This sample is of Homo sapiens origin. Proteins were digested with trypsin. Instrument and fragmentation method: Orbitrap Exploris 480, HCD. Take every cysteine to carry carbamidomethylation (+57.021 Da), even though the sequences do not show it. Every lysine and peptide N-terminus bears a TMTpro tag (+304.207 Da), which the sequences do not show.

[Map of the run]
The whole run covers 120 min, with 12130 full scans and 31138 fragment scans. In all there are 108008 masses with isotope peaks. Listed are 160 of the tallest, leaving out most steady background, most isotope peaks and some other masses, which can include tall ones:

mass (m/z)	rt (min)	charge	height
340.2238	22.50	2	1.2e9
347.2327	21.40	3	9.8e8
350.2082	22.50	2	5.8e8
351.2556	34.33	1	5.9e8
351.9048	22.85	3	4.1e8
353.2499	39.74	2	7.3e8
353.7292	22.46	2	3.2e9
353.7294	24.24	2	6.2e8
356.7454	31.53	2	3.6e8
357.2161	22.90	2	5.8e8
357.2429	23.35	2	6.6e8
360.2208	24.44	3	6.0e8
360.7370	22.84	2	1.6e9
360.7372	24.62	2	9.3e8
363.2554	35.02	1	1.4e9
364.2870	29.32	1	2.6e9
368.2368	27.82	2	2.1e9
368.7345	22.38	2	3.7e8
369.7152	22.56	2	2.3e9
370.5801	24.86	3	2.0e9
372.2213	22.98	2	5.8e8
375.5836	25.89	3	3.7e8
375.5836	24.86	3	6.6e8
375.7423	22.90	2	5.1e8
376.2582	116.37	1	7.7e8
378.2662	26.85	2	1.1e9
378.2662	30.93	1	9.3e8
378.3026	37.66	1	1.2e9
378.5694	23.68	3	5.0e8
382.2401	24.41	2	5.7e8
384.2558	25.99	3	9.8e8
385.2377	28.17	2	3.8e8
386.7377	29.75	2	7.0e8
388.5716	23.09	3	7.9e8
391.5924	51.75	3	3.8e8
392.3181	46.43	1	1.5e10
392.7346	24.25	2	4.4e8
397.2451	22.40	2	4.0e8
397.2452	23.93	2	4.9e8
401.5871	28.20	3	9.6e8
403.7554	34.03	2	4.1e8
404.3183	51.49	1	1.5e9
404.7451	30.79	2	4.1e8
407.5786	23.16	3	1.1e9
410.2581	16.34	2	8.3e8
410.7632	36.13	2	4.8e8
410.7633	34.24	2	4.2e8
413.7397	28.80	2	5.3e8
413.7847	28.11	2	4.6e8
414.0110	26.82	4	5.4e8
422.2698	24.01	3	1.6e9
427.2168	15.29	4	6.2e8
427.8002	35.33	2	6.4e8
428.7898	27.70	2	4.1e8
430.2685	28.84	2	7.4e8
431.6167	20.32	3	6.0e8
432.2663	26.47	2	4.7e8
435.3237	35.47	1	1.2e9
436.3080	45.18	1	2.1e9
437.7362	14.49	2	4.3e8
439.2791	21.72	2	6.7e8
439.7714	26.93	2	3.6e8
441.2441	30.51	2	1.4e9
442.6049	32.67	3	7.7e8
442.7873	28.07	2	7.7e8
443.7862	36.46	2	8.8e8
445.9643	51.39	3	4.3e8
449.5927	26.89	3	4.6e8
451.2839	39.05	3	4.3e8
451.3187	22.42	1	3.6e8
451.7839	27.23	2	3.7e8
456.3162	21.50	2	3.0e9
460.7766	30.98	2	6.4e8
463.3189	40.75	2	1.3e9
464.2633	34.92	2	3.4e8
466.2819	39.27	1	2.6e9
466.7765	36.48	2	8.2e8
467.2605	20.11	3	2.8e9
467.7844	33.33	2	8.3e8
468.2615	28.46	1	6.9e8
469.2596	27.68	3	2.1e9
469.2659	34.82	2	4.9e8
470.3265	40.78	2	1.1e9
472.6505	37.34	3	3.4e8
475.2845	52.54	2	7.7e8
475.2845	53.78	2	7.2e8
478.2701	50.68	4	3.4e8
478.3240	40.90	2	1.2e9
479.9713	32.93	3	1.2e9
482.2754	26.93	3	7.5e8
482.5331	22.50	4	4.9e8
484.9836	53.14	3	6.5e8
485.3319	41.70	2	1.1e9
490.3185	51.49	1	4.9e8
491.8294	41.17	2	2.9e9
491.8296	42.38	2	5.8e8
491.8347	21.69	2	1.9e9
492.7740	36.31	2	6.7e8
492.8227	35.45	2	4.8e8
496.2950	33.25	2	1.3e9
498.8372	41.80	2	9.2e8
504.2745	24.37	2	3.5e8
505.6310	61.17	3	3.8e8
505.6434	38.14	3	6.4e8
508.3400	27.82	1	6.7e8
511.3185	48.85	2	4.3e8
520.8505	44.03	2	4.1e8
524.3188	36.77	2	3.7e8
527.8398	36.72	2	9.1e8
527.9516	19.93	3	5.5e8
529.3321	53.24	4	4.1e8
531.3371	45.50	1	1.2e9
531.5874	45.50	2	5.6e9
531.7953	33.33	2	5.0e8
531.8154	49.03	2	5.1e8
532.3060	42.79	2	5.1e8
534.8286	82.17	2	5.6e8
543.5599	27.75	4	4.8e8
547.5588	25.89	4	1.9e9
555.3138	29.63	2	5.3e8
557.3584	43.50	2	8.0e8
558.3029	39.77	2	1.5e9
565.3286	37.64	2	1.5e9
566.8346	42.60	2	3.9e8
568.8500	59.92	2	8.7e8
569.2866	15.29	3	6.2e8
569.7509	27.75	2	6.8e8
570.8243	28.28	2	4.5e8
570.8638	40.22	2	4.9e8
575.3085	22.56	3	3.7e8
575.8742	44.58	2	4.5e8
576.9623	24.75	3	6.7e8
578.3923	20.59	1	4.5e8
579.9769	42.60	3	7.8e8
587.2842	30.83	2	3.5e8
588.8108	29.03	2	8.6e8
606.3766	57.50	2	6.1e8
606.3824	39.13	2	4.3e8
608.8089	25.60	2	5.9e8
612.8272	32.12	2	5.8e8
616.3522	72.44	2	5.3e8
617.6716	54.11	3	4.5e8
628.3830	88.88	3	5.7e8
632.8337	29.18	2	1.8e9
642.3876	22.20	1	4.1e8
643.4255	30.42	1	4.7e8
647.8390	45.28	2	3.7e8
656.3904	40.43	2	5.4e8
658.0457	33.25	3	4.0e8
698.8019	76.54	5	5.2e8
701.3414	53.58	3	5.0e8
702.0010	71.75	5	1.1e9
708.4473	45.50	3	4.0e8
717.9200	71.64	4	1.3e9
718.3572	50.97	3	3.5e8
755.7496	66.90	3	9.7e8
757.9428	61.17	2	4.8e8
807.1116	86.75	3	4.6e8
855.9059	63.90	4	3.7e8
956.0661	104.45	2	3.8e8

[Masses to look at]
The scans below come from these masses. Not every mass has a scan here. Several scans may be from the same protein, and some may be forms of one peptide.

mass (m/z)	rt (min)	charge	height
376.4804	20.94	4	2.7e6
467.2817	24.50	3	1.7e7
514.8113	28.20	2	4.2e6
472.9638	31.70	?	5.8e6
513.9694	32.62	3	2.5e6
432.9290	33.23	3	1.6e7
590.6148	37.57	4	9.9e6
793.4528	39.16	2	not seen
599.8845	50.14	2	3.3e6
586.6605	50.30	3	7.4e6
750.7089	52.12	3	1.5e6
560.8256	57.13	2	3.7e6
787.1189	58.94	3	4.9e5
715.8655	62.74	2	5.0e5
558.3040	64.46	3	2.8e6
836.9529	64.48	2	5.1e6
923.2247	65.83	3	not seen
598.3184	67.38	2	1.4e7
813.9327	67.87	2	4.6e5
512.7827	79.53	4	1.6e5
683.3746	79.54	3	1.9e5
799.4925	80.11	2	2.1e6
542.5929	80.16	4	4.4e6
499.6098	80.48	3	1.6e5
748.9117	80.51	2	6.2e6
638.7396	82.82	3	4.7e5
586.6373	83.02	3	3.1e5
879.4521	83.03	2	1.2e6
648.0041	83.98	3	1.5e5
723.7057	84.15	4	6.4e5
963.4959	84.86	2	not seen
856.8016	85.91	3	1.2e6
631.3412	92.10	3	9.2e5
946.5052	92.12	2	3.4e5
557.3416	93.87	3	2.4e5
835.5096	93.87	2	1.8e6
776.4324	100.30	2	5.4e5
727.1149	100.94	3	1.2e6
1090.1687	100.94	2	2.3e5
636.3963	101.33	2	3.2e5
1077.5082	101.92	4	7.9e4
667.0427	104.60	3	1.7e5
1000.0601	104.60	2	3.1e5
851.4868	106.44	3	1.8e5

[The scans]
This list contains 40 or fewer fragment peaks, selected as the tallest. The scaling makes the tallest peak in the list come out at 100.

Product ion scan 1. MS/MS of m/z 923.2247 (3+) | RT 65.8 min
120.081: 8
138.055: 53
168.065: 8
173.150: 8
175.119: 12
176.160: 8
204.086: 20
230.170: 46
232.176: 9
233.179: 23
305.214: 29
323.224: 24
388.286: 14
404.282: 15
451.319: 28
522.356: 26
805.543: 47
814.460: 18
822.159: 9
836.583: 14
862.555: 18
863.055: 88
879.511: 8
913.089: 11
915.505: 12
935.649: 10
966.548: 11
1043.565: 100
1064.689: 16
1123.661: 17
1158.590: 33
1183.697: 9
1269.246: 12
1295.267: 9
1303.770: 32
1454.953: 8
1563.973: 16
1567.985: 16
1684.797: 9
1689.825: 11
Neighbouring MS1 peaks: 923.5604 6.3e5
Matches:
* VKVELKN(+0.98)GATYEAK (prob. 0.99)
Explained peaks: 305.214 = cleaved tag, 404.282 = b1+, 451.319 = y1+, 522.356 = y2+, 805.543 = b6++, 814.460 = y4+, 836.583 = b2+, 863.055 = b7++, 915.505 = y5+, 935.649 = b3+, 966.548 = y12++, 1043.565 = y7+, 1064.689 = b4+, 1123.661 = b12++, 1158.590 = y8+

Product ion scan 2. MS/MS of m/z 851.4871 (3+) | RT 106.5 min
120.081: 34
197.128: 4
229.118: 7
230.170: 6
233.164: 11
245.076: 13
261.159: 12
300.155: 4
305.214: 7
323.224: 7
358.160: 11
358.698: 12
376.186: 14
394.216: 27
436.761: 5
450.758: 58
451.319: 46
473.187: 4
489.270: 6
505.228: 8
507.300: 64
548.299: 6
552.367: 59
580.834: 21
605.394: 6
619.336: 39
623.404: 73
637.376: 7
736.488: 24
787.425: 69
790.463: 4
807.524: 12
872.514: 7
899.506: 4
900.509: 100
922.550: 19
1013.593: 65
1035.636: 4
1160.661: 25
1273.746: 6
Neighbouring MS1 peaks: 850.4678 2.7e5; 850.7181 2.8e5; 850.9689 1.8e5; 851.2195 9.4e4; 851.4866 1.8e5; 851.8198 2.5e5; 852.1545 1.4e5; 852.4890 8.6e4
Matches:
* ENAPAIIFIDEIDAIATK (prob. 0.99)
Explained peaks: 120.081 = imm. F, 229.118 = ID internal, 233.164 = IF-CO internal, 245.076 = DE internal, 261.159 = IF internal, 300.155 = IDA internal, 305.214 = cleaved tag, 358.160 = IDE internal, 376.186 = FID internal, 451.319 = y1+, 473.187 = DEID internal, 489.270 = IFID internal, 505.228 = FIDE internal, 548.299 = b2+, 552.367 = y2+, 605.394 = y3-H2O+, 619.336 = b3+, 623.404 = y3+, 736.488 = y4+, 787.425 = b5+, 807.524 = y5+, 872.514 = a6+, 900.509 = b6+, 922.550 = y6+, 1013.593 = b7+, 1035.636 = y7+, 1160.661 = b8+, 1273.746 = b9+

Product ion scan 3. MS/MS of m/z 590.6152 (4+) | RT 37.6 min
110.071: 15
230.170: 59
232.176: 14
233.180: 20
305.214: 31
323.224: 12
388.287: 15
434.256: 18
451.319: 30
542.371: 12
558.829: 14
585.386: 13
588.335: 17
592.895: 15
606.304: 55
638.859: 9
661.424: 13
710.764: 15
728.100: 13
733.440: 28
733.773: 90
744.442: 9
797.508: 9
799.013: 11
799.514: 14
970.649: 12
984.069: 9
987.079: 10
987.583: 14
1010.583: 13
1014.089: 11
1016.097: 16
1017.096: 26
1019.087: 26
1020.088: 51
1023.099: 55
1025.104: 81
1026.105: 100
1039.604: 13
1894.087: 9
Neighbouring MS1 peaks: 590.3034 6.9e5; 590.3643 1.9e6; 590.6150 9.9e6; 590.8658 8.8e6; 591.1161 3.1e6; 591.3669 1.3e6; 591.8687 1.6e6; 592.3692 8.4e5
Matches:
* EGDKHTLSKK (prob. 0.99)
Explained peaks: 110.071 = imm. H, 305.214 = cleaved tag, 434.256 = b1+, 451.319 = y1+, 542.371 = y4++, 585.386 = y7+++, 588.335 = b5++, 592.895 = y5++, 606.304 = b3+, 638.859 = b6++, 661.424 = y6++, 970.649 = y3+

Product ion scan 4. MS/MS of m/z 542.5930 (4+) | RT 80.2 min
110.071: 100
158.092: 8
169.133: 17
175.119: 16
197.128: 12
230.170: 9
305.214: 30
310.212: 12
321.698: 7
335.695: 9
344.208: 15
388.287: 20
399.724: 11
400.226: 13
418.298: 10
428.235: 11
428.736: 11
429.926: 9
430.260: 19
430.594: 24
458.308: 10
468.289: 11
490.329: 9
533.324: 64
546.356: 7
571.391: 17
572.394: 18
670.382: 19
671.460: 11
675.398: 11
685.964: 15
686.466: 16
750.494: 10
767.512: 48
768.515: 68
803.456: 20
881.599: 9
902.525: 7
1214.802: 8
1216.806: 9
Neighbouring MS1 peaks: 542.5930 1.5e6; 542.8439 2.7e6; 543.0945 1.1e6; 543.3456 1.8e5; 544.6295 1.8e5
Matches:
* IDHQGKLPVLLLGR (prob. 0.99)
Explained peaks: 110.071 = imm. H, 158.092 = y1-NH3+, 169.133 = PV-CO internal, 175.119 = y1+, 197.128 = PV internal, 305.214 = cleaved tag, 310.212 = LPV internal, 335.695 = b3++, 399.724 = b4++, 418.298 = b1+, 428.235 = b5++, 428.736 = b5++ isotope, 429.926 = b6+++, 458.308 = y4+, 490.329 = GK internal, 533.324 = b2+, 571.391 = y5+, 670.382 = b3+, 767.512 = y7+

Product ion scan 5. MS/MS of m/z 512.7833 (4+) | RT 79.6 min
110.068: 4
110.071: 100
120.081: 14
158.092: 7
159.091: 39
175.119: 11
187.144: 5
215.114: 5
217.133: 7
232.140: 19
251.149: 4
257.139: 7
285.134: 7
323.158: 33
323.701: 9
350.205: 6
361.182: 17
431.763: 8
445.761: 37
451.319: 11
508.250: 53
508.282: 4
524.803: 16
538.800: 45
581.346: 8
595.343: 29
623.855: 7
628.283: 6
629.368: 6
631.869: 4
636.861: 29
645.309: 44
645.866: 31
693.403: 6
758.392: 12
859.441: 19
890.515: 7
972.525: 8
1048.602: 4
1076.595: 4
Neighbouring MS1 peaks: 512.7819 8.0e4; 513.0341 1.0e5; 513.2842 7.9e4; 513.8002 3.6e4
Matches:
* RGQPFWLTLHFEGR (prob. 0.99)
Explained peaks: 110.071 = imm. H, 120.081 = imm. F, 158.092 = y1-NH3+, 159.091 = imm. W, 175.119 = y1+, 215.114 = y2-NH3+, 232.140 = y2+, 251.149 = LH internal, 257.139 = HF-CO internal, 285.134 = HF internal, 323.158 = y5++, 323.701 = b3++, 361.182 = y3+, 445.761 = b5++, 508.250 = y4+, 508.282 = precursor-H2O++++, 538.800 = b6++, 595.343 = b7++, 628.283 = y5-NH3+, 629.368 = b3-NH3+, 636.861 = b8-H2O++, 645.309 = y5+, 645.866 = b8++, 693.403 = b9-H2O++, 758.392 = y6+, 859.441 = y7+, 890.515 = b5+, 972.525 = y8+, 1048.602 = a6+, 1076.595 = b6+

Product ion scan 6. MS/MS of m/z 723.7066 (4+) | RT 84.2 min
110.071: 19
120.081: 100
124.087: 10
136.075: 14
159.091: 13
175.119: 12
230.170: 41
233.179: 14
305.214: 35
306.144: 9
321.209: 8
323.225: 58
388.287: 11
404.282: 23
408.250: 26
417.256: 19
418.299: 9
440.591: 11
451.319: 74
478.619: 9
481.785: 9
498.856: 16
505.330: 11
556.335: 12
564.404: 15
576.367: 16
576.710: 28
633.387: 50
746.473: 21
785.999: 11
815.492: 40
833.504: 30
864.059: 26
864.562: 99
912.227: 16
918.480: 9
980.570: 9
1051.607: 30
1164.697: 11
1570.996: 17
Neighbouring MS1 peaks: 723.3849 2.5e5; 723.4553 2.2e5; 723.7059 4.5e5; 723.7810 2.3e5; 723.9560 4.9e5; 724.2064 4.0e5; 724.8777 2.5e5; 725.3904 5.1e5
Matches:
* VTAGISFAIPSDKIKK (prob. 0.99)
Explained peaks: 120.081 = imm. F, 305.214 = cleaved tag, 306.144 = SFA internal, 404.282 = b1+, 451.319 = y1+, 498.856 = y3++, 505.330 = b2+, 576.367 = b3+, 576.710 = y7+++, 633.387 = b4+, 746.473 = b5+, 815.492 = b6-H2O+, 833.504 = b6+, 864.562 = y7++, 980.570 = b7+, 1051.607 = b8+, 1164.697 = b9+

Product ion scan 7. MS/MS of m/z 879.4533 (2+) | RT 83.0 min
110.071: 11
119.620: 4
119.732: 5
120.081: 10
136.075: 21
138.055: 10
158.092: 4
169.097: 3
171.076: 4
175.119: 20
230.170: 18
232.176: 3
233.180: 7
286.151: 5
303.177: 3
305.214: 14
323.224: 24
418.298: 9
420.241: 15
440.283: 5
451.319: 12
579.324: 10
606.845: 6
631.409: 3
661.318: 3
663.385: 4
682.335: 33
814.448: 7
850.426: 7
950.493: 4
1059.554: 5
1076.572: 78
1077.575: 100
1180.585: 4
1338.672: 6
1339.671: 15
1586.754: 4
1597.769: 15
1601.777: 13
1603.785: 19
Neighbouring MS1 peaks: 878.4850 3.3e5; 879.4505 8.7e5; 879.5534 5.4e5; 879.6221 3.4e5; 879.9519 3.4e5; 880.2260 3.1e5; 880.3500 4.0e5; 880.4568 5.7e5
Matches:
* DFDPAVTEYIQR (prob. 0.99)
Explained peaks: 120.081 = imm. F, 136.075 = imm. Y, 158.092 = y1-NH3+, 169.097 = PA internal, 175.119 = y1+, 286.151 = y2-NH3+, 303.177 = y2+, 305.214 = cleaved tag, 420.241 = b1+, 579.324 = y4+, 661.318 = y11-NH3++, 682.335 = b3+, 850.426 = b5+, 1059.554 = y9-NH3+, 1076.572 = y9+, 1077.575 = y9+ isotope, 1338.672 = y11+

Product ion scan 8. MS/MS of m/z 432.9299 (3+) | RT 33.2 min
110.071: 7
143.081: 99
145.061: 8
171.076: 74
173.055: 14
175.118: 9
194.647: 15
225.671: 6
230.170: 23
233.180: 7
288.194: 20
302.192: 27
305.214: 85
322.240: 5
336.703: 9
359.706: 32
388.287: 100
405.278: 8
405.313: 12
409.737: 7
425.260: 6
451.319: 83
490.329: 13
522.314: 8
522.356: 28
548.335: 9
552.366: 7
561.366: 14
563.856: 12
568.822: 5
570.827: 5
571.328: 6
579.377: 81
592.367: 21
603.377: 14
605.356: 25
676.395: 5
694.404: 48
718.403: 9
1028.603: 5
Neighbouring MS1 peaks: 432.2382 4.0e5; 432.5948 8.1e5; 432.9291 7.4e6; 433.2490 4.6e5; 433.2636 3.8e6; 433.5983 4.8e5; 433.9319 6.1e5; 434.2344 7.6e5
Matches:
* GGIEGGAK (prob. 0.70)
* TAPSGQK (prob. 0.15)
Explained peaks, assuming the first: 305.214 = cleaved tag, 451.319 = y1+, 522.356 = y2+, 561.366 = y3-H2O+, 579.377 = y3+, 718.403 = b5+

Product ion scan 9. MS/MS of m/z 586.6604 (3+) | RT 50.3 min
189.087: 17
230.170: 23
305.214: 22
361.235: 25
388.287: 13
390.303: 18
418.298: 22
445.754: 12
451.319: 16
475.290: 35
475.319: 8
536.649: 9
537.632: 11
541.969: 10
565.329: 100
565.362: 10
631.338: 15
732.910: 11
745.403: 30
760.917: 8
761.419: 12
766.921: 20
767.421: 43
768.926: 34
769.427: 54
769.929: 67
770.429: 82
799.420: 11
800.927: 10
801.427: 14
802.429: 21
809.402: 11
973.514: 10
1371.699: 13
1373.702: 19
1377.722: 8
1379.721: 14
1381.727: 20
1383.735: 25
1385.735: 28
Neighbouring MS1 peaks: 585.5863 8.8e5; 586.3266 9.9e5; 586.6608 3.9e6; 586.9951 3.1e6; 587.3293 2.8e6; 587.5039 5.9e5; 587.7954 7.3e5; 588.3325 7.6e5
Matches:
* LM(+15.99)EDLDRNK (prob. 0.99)
Explained peaks: 305.214 = cleaved tag, 361.235 = y3++, 390.303 = a1+, 418.298 = b1+, 451.319 = y1+, 475.290 = y5++, 565.329 = b2+, 565.362 = y2+, 745.403 = b4-CH4SO+, 809.402 = b4+, 973.514 = b6-CH4SO+

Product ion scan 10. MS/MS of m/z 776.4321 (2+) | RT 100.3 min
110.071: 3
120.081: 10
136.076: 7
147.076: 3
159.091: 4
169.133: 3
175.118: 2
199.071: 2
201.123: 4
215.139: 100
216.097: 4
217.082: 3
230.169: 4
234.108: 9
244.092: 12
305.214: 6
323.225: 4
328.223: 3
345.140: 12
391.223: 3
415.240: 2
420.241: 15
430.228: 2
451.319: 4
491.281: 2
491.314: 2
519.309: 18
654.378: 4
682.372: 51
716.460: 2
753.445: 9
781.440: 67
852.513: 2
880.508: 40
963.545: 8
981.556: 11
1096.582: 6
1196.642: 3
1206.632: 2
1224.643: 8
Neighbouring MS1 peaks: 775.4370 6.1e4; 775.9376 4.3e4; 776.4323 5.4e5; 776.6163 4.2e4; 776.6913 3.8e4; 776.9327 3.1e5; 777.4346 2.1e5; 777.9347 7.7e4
Matches:
* DVYVVTDQIPV (prob. 0.99)
Explained peaks: 136.076 = imm. Y, 199.071 = TD-H2O internal, 201.123 = VT internal, 215.139 = y2+, 216.097 = DQ-CO internal, 217.082 = TD internal, 244.092 = DQ internal, 305.214 = cleaved tag, 328.223 = y3+, 345.140 = TDQ internal, 420.241 = b1+, 491.314 = a2+, 519.309 = b2+, 654.378 = a3+, 682.372 = b3+, 753.445 = a4+, 781.440 = b4+, 852.513 = a5+, 880.508 = b5+, 963.545 = b6-H2O+, 981.556 = b6+, 1096.582 = b7+, 1196.642 = a8+, 1206.632 = b8-H2O+, 1224.643 = b8+

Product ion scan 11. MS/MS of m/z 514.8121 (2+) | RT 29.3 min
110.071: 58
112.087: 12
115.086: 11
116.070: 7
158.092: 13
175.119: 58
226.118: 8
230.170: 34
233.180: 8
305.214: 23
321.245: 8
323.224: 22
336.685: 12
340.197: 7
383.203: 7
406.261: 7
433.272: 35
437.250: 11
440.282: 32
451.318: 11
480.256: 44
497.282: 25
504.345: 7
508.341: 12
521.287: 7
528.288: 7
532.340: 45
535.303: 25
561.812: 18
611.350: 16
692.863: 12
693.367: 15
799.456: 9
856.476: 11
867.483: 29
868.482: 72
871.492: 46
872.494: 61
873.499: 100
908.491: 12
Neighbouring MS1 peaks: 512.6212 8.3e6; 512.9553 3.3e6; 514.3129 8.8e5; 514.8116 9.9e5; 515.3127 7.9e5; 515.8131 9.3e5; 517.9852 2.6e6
Matches: no confident match

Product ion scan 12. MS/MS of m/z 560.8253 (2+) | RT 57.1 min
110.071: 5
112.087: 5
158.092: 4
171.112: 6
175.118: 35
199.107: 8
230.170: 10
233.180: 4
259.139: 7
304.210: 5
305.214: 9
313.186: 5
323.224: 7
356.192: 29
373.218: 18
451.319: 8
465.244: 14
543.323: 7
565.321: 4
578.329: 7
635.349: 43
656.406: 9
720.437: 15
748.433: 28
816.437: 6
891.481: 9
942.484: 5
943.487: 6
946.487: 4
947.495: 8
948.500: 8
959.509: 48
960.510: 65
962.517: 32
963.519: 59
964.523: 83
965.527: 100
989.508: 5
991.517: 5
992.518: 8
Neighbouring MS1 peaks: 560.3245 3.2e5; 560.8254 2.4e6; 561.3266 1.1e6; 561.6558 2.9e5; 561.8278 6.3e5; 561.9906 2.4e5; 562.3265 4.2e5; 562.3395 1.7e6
Matches:
* CLGIPTR (prob. 0.99)
Explained peaks: 112.087 = imm. R-NH3, 158.092 = y1-NH3+, 175.118 = y1+, 259.139 = y2-NH3+, 305.214 = cleaved tag, 356.192 = y3-NH3+, 373.218 = y3+, 465.244 = b1+, 543.323 = y5+, 578.329 = b2+, 635.349 = b3+, 656.406 = y6+, 720.437 = a4+, 748.433 = b4+

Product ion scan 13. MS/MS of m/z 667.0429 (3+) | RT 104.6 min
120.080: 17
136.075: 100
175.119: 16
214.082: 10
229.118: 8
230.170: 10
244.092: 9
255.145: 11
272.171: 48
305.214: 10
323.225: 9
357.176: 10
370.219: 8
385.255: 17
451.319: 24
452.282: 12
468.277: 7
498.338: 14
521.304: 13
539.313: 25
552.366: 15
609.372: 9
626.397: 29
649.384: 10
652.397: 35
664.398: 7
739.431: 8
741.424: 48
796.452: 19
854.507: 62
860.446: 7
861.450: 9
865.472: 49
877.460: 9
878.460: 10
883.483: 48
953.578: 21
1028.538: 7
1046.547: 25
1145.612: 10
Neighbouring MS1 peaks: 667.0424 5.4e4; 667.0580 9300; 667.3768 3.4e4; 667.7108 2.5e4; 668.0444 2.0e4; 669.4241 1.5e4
Matches:
* FSISGSYVLDQILPR (prob. 0.99)
Explained peaks: 120.080 = imm. F, 136.075 = imm. Y, 175.119 = y1+, 229.118 = LD internal, 244.092 = DQ internal, 255.145 = y2-NH3+, 272.171 = y2+, 305.214 = cleaved tag, 357.176 = LDQ internal, 385.255 = y3+, 452.282 = b1+, 498.338 = y4+, 521.304 = b2-H2O+, 539.313 = b2+, 609.372 = y5-NH3+, 626.397 = y5+, 652.397 = b3+, 739.431 = b4+, 741.424 = y6+, 796.452 = b5+, 854.507 = y7+, 865.472 = b6-H2O+, 883.483 = b6+, 953.578 = y8+, 1028.538 = b7-H2O+, 1046.547 = b7+, 1145.612 = b8+

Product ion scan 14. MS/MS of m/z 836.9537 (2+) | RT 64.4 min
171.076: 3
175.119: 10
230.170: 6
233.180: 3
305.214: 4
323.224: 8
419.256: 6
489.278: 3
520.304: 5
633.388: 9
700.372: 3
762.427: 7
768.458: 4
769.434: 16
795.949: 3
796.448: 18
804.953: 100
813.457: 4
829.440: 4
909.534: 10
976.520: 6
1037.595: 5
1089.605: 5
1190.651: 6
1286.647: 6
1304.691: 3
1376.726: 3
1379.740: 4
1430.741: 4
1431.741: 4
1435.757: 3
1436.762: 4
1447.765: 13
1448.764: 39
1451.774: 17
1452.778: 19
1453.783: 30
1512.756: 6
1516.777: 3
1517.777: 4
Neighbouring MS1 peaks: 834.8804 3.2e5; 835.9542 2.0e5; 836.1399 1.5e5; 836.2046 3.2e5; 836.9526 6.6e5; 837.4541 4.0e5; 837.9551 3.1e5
Matches:
* NTLYLQM(+15.99)NSLR (prob. 0.99)
Explained peaks: 175.119 = y1+, 305.214 = cleaved tag, 419.256 = b1+, 489.278 = y4+, 520.304 = b2+, 633.388 = b3+, 700.372 = y6-CH4SO+, 768.458 = a4+, 796.448 = b4+, 804.953 = precursor-CH4SO++, 813.457 = y7-CH4SO+, 909.534 = b5+, 976.520 = y8-CH4SO+, 1037.595 = b6+, 1089.605 = y9-CH4SO+, 1190.651 = y10-CH4SO+

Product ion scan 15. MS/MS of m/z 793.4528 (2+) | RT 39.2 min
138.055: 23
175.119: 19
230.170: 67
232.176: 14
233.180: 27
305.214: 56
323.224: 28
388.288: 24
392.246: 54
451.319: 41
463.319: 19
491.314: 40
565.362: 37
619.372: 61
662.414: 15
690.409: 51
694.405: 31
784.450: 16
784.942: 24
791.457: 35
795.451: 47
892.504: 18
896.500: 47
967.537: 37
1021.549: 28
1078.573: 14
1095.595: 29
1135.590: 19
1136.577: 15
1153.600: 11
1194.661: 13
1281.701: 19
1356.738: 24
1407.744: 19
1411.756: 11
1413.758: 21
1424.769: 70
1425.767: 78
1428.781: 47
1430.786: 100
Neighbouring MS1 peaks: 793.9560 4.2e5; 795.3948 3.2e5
Matches:
* SVQATTENK (prob. 0.99)
Explained peaks: 305.214 = cleaved tag, 392.246 = b1+, 451.319 = y1+, 463.319 = a2+, 491.314 = b2+, 565.362 = y2+, 619.372 = b3+, 662.414 = a4+, 690.409 = b4+, 694.405 = y3+, 784.450 = precursor-H2O++, 784.942 = precursor-NH3++, 791.457 = b5+, 795.451 = y4+, 892.504 = b6+, 896.500 = y5+, 967.537 = y6+, 1021.549 = b7+, 1078.573 = y7-NH3+, 1095.595 = y7+, 1135.590 = b8+, 1194.661 = y8+

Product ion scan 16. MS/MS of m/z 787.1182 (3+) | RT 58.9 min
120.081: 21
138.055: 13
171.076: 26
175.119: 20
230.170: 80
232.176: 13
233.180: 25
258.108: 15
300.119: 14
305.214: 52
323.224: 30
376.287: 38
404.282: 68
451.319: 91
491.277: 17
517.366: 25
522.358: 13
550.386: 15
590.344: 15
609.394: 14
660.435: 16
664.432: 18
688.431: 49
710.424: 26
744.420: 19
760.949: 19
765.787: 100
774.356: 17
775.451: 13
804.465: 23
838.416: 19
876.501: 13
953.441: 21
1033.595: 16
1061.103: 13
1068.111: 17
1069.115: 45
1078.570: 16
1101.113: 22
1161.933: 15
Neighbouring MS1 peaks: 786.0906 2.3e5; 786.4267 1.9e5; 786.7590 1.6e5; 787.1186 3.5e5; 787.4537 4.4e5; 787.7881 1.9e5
Matches:
* VLGNPKSDEM(+15.99)NVK (prob. 0.99)
Explained peaks: 305.214 = cleaved tag, 376.287 = a1+, 404.282 = b1+, 451.319 = y1+, 517.366 = b2+, 550.386 = y2+, 609.394 = b6++, 660.435 = a4+, 664.432 = y3+, 688.431 = b4+, 710.424 = b8++, 765.787 = precursor-CH4SO+++, 1078.570 = y7-CH4SO+

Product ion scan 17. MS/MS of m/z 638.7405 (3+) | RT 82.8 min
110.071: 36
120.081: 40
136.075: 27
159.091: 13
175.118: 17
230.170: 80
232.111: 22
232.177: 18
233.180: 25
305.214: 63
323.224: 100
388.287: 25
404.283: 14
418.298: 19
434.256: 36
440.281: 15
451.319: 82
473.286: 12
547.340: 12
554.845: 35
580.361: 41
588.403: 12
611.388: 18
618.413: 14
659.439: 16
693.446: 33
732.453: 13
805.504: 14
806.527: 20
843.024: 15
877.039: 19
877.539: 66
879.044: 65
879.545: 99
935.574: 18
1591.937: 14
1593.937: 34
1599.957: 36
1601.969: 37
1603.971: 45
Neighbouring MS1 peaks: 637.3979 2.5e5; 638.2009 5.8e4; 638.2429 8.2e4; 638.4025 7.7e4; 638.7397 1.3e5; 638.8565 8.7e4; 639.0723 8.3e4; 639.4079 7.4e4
Matches:
* ELKELLEK (prob. 0.90)
Explained peaks: 305.214 = cleaved tag, 434.256 = b1+, 451.319 = y1+, 547.340 = b2+, 554.845 = b4++, 580.361 = y2+, 611.388 = b5++, 693.446 = y3+, 732.453 = b7++, 806.527 = y4+, 935.574 = y5+

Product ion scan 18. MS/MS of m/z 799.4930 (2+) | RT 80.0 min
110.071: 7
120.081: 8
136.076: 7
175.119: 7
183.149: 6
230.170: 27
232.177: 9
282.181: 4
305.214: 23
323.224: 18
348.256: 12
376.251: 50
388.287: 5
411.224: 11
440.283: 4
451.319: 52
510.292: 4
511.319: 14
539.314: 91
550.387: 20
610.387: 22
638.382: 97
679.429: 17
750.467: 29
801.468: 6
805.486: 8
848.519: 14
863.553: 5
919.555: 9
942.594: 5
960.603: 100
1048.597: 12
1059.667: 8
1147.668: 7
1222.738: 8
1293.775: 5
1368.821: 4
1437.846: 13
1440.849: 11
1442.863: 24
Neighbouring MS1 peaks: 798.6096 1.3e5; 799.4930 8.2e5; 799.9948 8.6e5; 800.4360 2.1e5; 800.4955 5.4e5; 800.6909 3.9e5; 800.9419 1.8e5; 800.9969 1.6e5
Matches:
* AYVPIAQ(+0.98)VK (prob. 0.99)
Explained peaks: 136.076 = imm. Y, 282.181 = PIA internal, 305.214 = cleaved tag, 348.256 = a1+, 376.251 = b1+, 411.224 = PIAQ(+0.98) internal, 451.319 = y1+, 510.292 = PIAQ(+0.98)V internal, 511.319 = a2+, 539.314 = b2+, 550.387 = y2+, 610.387 = a3+, 638.382 = b3+, 679.429 = y3+, 750.467 = y4+, 848.519 = b5+, 863.553 = y5+, 919.555 = b6+, 960.603 = y6+, 1048.597 = b7+, 1059.667 = y7+, 1147.668 = b8+, 1222.738 = y8+

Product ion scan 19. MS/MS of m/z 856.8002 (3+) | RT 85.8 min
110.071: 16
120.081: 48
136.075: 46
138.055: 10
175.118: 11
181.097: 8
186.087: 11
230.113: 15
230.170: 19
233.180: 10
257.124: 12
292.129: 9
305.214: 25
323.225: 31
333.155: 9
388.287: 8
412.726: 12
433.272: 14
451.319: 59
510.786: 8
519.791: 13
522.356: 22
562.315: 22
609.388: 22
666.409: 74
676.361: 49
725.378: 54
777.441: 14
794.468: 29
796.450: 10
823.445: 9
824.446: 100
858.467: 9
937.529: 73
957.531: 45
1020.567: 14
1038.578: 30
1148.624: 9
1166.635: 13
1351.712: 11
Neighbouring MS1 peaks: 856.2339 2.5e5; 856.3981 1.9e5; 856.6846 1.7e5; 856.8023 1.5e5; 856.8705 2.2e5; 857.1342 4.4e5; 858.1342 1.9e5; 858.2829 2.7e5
Matches:
* QEYVLTQQGFIYQGSAK (prob. 0.99)
Explained peaks: 120.081 = imm. F, 136.075 = imm. Y, 186.087 = QG internal, 230.113 = TQ internal, 257.124 = QQ internal, 292.129 = YQ internal, 305.214 = cleaved tag, 333.155 = QGF internal, 433.272 = b1+, 451.319 = y1+, 522.356 = y2+, 562.315 = b2+, 609.388 = y3+, 666.409 = y4+, 725.378 = b3+, 777.441 = y5-NH3+, 794.468 = y5+, 796.450 = a4+, 824.446 = b4+, 937.529 = b5+, 957.531 = y6+, 1020.567 = b6-H2O+, 1038.578 = b6+, 1148.624 = b7-H2O+, 1166.635 = b7+, 1351.712 = b9+

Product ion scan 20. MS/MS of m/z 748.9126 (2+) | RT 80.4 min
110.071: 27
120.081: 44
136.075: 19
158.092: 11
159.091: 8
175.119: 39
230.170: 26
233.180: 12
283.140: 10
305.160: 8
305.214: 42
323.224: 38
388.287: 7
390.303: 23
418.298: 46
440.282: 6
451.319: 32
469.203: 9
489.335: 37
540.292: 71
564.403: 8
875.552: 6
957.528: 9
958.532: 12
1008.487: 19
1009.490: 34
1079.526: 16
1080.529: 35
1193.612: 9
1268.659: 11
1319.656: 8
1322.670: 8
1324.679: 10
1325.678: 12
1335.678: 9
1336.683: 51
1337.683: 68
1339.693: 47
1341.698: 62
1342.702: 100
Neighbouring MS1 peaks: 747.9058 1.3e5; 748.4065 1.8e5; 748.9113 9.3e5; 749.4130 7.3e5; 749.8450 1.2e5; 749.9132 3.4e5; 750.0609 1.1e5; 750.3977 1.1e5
Matches:
* IAPANADFAFR (prob. 0.90)
Explained peaks: 120.081 = imm. F, 158.092 = y1-NH3+, 175.119 = y1+, 283.140 = PAN internal, 305.160 = y2-NH3+, 305.214 = cleaved tag, 390.303 = a1+, 418.298 = b1+, 469.203 = PANAD internal, 489.335 = b2+, 540.292 = y4+, 957.528 = b7+, 1008.487 = y9+, 1079.526 = y10+

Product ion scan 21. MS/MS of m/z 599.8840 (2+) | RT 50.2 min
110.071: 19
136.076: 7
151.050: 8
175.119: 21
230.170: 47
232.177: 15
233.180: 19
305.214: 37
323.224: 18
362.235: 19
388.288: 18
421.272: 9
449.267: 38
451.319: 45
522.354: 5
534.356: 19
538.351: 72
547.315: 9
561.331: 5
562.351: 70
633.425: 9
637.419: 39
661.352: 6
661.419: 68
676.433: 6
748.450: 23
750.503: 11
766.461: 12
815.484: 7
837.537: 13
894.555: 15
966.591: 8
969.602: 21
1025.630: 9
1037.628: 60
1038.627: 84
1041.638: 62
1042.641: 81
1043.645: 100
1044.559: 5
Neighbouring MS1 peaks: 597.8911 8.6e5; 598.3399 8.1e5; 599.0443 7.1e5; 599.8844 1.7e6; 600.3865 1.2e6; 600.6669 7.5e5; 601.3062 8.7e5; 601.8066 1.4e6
Matches:
* GSLIVHIR (prob. 0.60)
* GSLVIHIR (prob. 0.30)
Explained peaks, assuming the first: 110.071 = imm. H, 175.119 = y1+, 305.214 = cleaved tag, 362.235 = b1+, 421.272 = a2+, 449.267 = b2+, 534.356 = a3+, 562.351 = b3+, 637.419 = y5+, 750.503 = y6+, 837.537 = y7+

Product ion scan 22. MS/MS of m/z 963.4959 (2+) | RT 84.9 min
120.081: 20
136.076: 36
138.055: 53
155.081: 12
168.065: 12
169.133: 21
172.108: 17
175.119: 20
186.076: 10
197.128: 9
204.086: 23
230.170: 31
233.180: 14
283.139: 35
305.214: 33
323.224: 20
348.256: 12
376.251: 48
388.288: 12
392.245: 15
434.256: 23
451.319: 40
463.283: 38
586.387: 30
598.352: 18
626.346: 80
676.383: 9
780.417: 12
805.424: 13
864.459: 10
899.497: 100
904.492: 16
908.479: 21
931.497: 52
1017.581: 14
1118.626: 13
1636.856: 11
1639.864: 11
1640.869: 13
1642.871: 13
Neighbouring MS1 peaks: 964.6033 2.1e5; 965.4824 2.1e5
Matches:
* EIEEVLTPEM(+15.99)LM(+15.99)R (prob. 0.90)
Explained peaks: 175.119 = y1+, 305.214 = cleaved tag, 434.256 = b1+, 676.383 = b3+, 805.424 = b4+, 904.492 = b5+, 931.497 = precursor-CH4SO++, 1017.581 = b6+, 1118.626 = b7+

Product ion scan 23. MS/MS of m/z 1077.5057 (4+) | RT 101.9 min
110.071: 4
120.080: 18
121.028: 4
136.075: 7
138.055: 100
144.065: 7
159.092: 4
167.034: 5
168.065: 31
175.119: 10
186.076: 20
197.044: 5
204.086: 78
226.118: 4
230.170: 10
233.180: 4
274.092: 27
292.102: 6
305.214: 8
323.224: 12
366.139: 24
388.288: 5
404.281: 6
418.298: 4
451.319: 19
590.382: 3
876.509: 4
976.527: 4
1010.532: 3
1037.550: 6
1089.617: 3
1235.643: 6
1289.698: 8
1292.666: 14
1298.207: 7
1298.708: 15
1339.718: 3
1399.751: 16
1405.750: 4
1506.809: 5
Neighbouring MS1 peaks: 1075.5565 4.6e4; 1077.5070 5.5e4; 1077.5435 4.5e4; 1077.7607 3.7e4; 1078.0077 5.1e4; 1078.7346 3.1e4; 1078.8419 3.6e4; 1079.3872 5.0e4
Matches:
* VSVNTAN(+1710.60)VTLGPQLMEVTVYR picked at isotope +1 (prob. 0.90)
Explained peaks: 136.075 = imm. Y, 138.055 = HexNAc fragment oxonium, 144.065 = HexNAc fragment oxonium, 168.065 = HexNAc-2H2O oxonium, 175.119 = y1+, 186.076 = HexNAc-H2O oxonium, 204.086 = HexNAc oxonium, 226.118 = PQ internal, 274.092 = NeuAc-H2O oxonium, 292.102 = NeuAc oxonium, 305.214 = cleaved tag, 366.139 = HexHexNAc oxonium, 404.281 = b1+, 590.382 = b3+, 876.509 = b6+, 1010.532 = y8+, 1089.617 = b8+, 1235.643 = y10+, 1292.666 = y11+, 1298.207 = Y0++, 1298.708 = Y0++ isotope, 1399.751 = Y1++, 1405.750 = y12+, 1506.809 = y13+

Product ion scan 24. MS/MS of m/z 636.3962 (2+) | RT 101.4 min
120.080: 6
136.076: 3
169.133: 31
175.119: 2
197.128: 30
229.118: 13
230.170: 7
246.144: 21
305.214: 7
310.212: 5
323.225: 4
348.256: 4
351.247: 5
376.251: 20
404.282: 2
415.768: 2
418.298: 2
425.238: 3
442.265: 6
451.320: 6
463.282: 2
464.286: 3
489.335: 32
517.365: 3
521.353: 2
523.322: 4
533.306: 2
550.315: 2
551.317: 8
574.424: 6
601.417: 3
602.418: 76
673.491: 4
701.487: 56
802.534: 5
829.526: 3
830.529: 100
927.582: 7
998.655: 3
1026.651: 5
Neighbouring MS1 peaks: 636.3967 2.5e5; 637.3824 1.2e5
Matches:
* ALLVEPVIN (prob. 0.99)
Explained peaks: 169.133 = PV-CO internal, 197.128 = PV internal, 229.118 = y2-NH3+, 246.144 = y2+, 305.214 = cleaved tag, 310.212 = PVI internal, 348.256 = a1+, 376.251 = b1+, 425.238 = y4-NH3+, 442.265 = y4+, 489.335 = b2+, 574.424 = a3+, 602.418 = b3+, 673.491 = a4+, 701.487 = b4+, 802.534 = a5+, 830.529 = b5+, 927.582 = b6+, 998.655 = a7+, 1026.651 = b7+

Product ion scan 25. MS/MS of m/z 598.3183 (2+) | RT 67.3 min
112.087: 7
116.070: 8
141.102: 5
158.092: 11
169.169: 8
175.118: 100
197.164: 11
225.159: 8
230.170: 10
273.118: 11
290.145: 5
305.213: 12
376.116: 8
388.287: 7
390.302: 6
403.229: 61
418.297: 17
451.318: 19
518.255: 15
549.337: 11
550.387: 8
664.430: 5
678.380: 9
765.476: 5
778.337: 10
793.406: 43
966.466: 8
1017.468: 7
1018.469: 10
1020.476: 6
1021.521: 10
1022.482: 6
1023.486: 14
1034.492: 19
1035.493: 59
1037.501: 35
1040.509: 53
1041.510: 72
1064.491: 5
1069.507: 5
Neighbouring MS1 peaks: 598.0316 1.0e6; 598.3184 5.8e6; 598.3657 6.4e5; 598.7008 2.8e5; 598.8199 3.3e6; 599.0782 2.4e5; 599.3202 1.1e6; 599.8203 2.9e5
Matches:
* LMEDLDR (prob. 0.99)
Explained peaks: 112.087 = imm. R-NH3, 158.092 = y1-NH3+, 175.118 = y1+, 273.118 = y2-NH3+, 290.145 = y2+, 305.213 = cleaved tag, 376.116 = MED internal, 390.302 = a1+, 403.229 = y3+, 418.297 = b1+, 518.255 = y4+, 549.337 = b2+, 678.380 = b3+, 778.337 = y6+, 793.406 = b4+, 1021.521 = b6+

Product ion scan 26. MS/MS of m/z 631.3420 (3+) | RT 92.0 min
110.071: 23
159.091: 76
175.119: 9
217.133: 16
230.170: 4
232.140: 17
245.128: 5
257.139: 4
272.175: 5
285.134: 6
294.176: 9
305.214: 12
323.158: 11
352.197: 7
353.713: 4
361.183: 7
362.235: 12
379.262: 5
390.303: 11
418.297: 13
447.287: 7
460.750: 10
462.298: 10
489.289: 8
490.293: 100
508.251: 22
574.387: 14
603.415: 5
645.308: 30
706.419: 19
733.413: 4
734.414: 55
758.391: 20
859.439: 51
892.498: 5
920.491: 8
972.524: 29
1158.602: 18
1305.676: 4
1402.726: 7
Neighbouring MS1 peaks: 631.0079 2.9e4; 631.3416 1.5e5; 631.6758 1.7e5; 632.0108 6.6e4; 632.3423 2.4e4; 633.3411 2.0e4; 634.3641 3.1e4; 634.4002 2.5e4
Compared with scan 5, the neutral mass is about 156.10 Da lighter. Recurring here: that scan's y2+, y3+, y4+, y5+, y5++, y6+, y7+ and y8+. Moved by the same mass: scan 5's b5+ to 734.414 (b4+ here), b6+ to 920.491 (b5+ here).
Matches:
* GQPFWLTLHFEGR (prob. 0.99)
Explained peaks: 110.071 = imm. H, 159.091 = imm. W, 175.119 = y1+, 217.133 = PF-CO internal, 232.140 = y2+, 245.128 = PF internal, 257.139 = HF-CO internal, 285.134 = HF internal, 305.214 = cleaved tag, 323.158 = y5++, 352.197 = TLH internal, 361.183 = y3+, 362.235 = b1+, 462.298 = a2+, 490.293 = b2+, 508.251 = y4+, 645.308 = y5+, 706.419 = a4+, 734.414 = b4+, 758.391 = y6+, 859.439 = y7+, 892.498 = a5+, 920.491 = b5+, 972.524 = y8+, 1158.602 = y9+, 1305.676 = y10+, 1402.726 = y11+

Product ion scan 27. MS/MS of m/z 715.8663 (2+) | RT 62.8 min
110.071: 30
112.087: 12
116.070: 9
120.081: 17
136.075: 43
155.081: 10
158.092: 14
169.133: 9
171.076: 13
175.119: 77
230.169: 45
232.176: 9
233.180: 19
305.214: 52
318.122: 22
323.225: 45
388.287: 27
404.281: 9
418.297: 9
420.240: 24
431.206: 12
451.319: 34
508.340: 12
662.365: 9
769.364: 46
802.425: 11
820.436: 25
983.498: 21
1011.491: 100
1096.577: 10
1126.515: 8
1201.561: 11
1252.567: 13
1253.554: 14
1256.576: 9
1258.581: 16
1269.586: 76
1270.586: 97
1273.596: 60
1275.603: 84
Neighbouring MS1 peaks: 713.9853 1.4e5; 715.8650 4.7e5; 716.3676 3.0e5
Matches:
* DLEGTYLCR (prob. 0.99)
Explained peaks: 112.087 = imm. R-NH3, 136.075 = imm. Y, 158.092 = y1-NH3+, 175.119 = y1+, 305.214 = cleaved tag, 318.122 = y2-NH3+, 420.240 = b1+, 431.206 = y3-NH3+, 662.365 = b3+, 769.364 = y6+, 802.425 = b5-H2O+, 820.436 = b5+, 983.498 = b6+, 1011.491 = y8+, 1096.577 = b7+

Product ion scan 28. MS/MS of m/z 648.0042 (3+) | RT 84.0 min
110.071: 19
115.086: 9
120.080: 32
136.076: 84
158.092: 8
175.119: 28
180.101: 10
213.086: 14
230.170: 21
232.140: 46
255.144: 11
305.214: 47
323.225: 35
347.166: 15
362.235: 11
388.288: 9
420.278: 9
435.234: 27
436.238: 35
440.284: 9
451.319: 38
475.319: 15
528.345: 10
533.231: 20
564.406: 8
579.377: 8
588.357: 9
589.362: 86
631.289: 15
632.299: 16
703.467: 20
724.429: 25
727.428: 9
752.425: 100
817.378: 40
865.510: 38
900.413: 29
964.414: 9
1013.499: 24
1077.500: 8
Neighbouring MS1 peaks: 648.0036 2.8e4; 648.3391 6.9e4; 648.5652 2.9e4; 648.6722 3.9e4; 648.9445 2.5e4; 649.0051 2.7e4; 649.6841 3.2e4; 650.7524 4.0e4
Matches:
* GLNYIIM(+15.99)GQVGEDGR (prob. 0.99)
Explained peaks: 136.076 = imm. Y, 158.092 = y1-NH3+, 175.119 = y1+, 232.140 = y2+, 305.214 = cleaved tag, 347.166 = y3+, 362.235 = b1+, 475.319 = b2+, 533.231 = y5+, 589.362 = b3+, 632.299 = y6+, 724.429 = a4+, 752.425 = b4+, 817.378 = y8+, 865.510 = b5+, 900.413 = y9-CH4SO+, 964.414 = y9+, 1013.499 = y10-CH4SO+, 1077.500 = y10+

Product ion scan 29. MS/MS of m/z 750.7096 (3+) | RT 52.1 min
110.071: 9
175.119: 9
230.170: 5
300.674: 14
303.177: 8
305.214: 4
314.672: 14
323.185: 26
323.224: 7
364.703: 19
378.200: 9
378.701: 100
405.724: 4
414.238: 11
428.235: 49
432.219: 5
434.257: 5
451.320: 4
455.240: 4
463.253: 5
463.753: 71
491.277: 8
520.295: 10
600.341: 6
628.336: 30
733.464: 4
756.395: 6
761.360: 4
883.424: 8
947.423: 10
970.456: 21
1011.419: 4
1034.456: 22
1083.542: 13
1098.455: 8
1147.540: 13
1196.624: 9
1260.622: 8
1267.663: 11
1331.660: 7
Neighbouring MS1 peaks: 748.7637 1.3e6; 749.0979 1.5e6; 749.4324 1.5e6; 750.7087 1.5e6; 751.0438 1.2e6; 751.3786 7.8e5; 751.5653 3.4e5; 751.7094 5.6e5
Matches:
* EGHQVALLSGEM(+15.99)M(+15.99)VEQR (prob. 0.99)
Explained peaks: 110.071 = imm. H, 175.119 = y1+, 303.177 = y2+, 305.214 = cleaved tag, 314.672 = b3++, 378.701 = b4++, 428.235 = b5++, 432.219 = y3+, 434.257 = b1+, 455.240 = b6-NH3++, 463.753 = b6++, 491.277 = b2+, 520.295 = b7++, 600.341 = a3+, 628.336 = b3+, 756.395 = b4+, 761.360 = y6-CH4SO+, 947.423 = y8-CH4SO+, 1011.419 = y8+, 1034.456 = y9-CH4SO+, 1098.455 = y9+, 1147.540 = y10-CH4SO+, 1260.622 = y11-CH4SO+, 1331.660 = y12-CH4SO+

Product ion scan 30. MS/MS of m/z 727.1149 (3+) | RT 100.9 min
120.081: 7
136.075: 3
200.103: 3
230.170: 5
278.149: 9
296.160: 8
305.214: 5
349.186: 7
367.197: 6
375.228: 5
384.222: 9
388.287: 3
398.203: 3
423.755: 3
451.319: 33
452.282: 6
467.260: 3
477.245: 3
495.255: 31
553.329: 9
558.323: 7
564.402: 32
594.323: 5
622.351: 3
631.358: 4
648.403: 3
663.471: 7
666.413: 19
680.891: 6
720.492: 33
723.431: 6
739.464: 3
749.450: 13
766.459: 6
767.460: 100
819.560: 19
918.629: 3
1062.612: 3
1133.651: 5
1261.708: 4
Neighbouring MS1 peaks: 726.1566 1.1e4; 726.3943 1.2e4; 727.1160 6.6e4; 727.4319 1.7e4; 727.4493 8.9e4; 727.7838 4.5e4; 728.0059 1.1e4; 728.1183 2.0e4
Matches:
* FTITPPTAQVVGVLK (prob. 0.99)
Explained peaks: 120.081 = imm. F, 200.103 = AQ internal, 278.149 = TPP-H2O internal, 296.160 = TPP internal, 305.214 = cleaved tag, 367.197 = PPTA internal, 384.222 = QVVG internal, 398.203 = PTAQ internal, 451.319 = y1+, 452.282 = b1+, 495.255 = PPTAQ internal, 553.329 = b2+, 564.402 = y2+, 594.323 = PPTAQV internal, 648.403 = b3-H2O+, 663.471 = y3+, 666.413 = b3+, 720.492 = y4+, 739.464 = a4+, 749.450 = b4-H2O+, 767.460 = b4+, 819.560 = y5+, 918.629 = y6+, 1062.612 = b7+, 1133.651 = b8+, 1261.708 = b9+

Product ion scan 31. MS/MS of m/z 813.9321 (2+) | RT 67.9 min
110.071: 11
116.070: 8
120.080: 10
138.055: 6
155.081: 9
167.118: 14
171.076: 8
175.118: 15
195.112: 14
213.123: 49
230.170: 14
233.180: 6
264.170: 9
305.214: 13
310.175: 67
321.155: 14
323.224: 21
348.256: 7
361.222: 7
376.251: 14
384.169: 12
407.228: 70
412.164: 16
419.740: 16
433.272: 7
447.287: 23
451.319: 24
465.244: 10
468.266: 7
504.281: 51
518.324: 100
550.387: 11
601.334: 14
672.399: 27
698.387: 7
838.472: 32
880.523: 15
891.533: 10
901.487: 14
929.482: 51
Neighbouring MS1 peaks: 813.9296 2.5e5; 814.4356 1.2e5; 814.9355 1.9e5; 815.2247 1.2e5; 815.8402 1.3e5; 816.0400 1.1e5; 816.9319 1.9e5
Matches:
* AAAPGPCPPPPPPP (prob. 0.99)
Explained peaks: 116.070 = y1+, 155.081 = PG internal, 195.112 = y2-H2O+, 213.123 = y2+, 305.214 = cleaved tag, 310.175 = y3+, 348.256 = a1+, 376.251 = b1+, 407.228 = y4+, 412.164 = PGPC internal, 447.287 = b2+, 504.281 = y5+, 518.324 = b3+, 601.334 = y6+, 672.399 = b5+, 698.387 = y7+, 901.487 = a7+, 929.482 = b7+

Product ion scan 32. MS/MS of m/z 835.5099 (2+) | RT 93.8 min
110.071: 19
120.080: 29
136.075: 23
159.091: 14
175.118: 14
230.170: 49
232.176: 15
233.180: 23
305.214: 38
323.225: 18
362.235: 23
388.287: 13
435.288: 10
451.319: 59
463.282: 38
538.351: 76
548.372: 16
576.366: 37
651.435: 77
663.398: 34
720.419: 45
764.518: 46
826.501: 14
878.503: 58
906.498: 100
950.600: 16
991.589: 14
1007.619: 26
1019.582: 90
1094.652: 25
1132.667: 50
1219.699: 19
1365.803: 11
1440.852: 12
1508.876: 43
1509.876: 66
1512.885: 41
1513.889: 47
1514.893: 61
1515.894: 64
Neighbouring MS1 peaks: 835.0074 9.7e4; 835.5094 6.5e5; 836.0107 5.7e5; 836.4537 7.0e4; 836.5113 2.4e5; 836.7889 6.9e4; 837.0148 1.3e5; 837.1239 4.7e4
Matches:
* GTLSGWILSK (prob. 0.99)
Explained peaks: 159.091 = imm. W, 305.214 = cleaved tag, 362.235 = b1+, 435.288 = a2+, 451.319 = y1+, 463.282 = b2+, 538.351 = y2+, 548.372 = a3+, 576.366 = b3+, 651.435 = y3+, 663.398 = b4+, 720.419 = b5+, 764.518 = y4+, 826.501 = precursor-H2O++, 878.503 = a6+, 906.498 = b6+, 950.600 = y5+, 991.589 = a7+, 1007.619 = y6+, 1019.582 = b7+, 1094.652 = y7+, 1132.667 = b8+, 1219.699 = b9+

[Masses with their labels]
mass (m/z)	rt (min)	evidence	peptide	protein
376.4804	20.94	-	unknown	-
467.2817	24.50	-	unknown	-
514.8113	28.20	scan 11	unknown	-
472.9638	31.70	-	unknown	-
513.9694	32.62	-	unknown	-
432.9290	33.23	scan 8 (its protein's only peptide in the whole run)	GGIEGGAK (uncertain)	C7orf25, if the peptide is right (rests on one peptide)
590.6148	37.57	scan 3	EGDKHTLSKK	S100A6
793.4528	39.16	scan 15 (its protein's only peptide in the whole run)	SVQATTENK	ECH1 (rests on one peptide)
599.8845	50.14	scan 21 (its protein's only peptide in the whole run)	GSLIVHIR (uncertain)	ZNF32, if the peptide is right (rests on one peptide)
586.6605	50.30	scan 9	LM(+15.99)EDLDRNK	S100A6
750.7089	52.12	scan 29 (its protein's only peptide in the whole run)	EGHQVALLSGEM(+15.99)M(+15.99)VEQR	DDX19A (or a close relative) (rests on one peptide)
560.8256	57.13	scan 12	CLGIPTR	TGM2 (or a close relative)
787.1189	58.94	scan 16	VLGNPKSDEM(+15.99)NVK	MYL6
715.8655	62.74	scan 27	DLEGTYLCR	ICAM1
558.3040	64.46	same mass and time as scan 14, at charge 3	NTLYLQM(+15.99)NSLR	IGHV3-30-5 (or a close relative)
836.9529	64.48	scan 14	NTLYLQM(+15.99)NSLR	IGHV3-30-5 (or a close relative)
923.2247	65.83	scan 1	VKVELKN(+0.98)GATYEAK	HTRA1
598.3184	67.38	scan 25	LMEDLDR	S100A6
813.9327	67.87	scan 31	AAAPGPCPPPPPPP	GPNMB
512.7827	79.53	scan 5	RGQPFWLTLHFEGR	TGM2
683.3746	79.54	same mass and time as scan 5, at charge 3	RGQPFWLTLHFEGR	TGM2
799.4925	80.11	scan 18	AYVPIAQ(+0.98)VK	GPNMB
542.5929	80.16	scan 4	IDHQGKLPVLLLGR	HTRA1
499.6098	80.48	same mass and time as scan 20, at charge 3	IAPANADFAFR	SERPINA4
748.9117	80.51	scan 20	IAPANADFAFR	SERPINA4
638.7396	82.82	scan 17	ELKELLEK	-
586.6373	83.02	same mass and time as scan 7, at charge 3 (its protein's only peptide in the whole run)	DFDPAVTEYIQR	FBP1 (rests on one peptide)
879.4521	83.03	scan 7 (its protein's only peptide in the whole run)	DFDPAVTEYIQR	FBP1 (rests on one peptide)
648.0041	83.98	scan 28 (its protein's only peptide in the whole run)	GLNYIIM(+15.99)GQVGEDGR	PCOLCE2 (rests on one peptide)
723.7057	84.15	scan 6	VTAGISFAIPSDKIKK	HTRA1
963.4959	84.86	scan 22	EIEEVLTPEM(+15.99)LM(+15.99)R	SERPINA4
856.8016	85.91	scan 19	QEYVLTQQGFIYQGSAK	TGM2
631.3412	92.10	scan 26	GQPFWLTLHFEGR	TGM2
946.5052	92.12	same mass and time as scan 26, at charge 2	GQPFWLTLHFEGR	TGM2
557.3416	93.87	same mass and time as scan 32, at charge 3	GTLSGWILSK	CANX
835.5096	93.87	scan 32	GTLSGWILSK	CANX
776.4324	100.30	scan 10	DVYVVTDQIPV	GPNMB
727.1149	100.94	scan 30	FTITPPTAQVVGVLK	CAPZA1
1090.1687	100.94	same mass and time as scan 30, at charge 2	FTITPPTAQVVGVLK	CAPZA1
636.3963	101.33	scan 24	ALLVEPVIN	TGM2
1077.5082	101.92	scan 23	VSVNTAN(+1710.60)VTLGPQLMEVTVYR picked at isotope +1	GPNMB
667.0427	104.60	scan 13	FSISGSYVLDQILPR	SERPINA4
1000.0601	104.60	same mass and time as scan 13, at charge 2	FSISGSYVLDQILPR	SERPINA4
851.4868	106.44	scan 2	ENAPAIIFIDEIDAIATK	PSMC4

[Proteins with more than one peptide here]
- Scans 1, 4 and 6: 3 peptides of Serine protease HTRA1 (HTRA1, Q92743). These scans cover residues 228-241, 256-269 and 347-362 of its 480 residues.
- Scans 3, 9 and 25: 3 peptides of Protein S100-A6 (S100A6, P06703). These scans cover residues 23-32 and 56-64 of its 90 residues.
- Scans 5, 12, 19, 24 and 26: 5 peptides of Protein-glutamine gamma-glutamyltransferase 2 (TGM2, P21980). These scans cover residues 35-48, 157-173, 290-296 and 565-573 of its 687 residues. 1 of the peptides could also come from a close relative.
- Scans 10, 18, 23 and 31: 4 peptides of Transmembrane glycoprotein NMB (GPNMB, Q14956). These scans cover residues 194-214, 219-238 and 317-330 of its 572 residues.
- Scans 13, 20 and 22: 3 peptides of Kallistatin (SERPINA4, P29622). These scans cover residues 51-61, 288-300 and 321-335 of its 427 residues.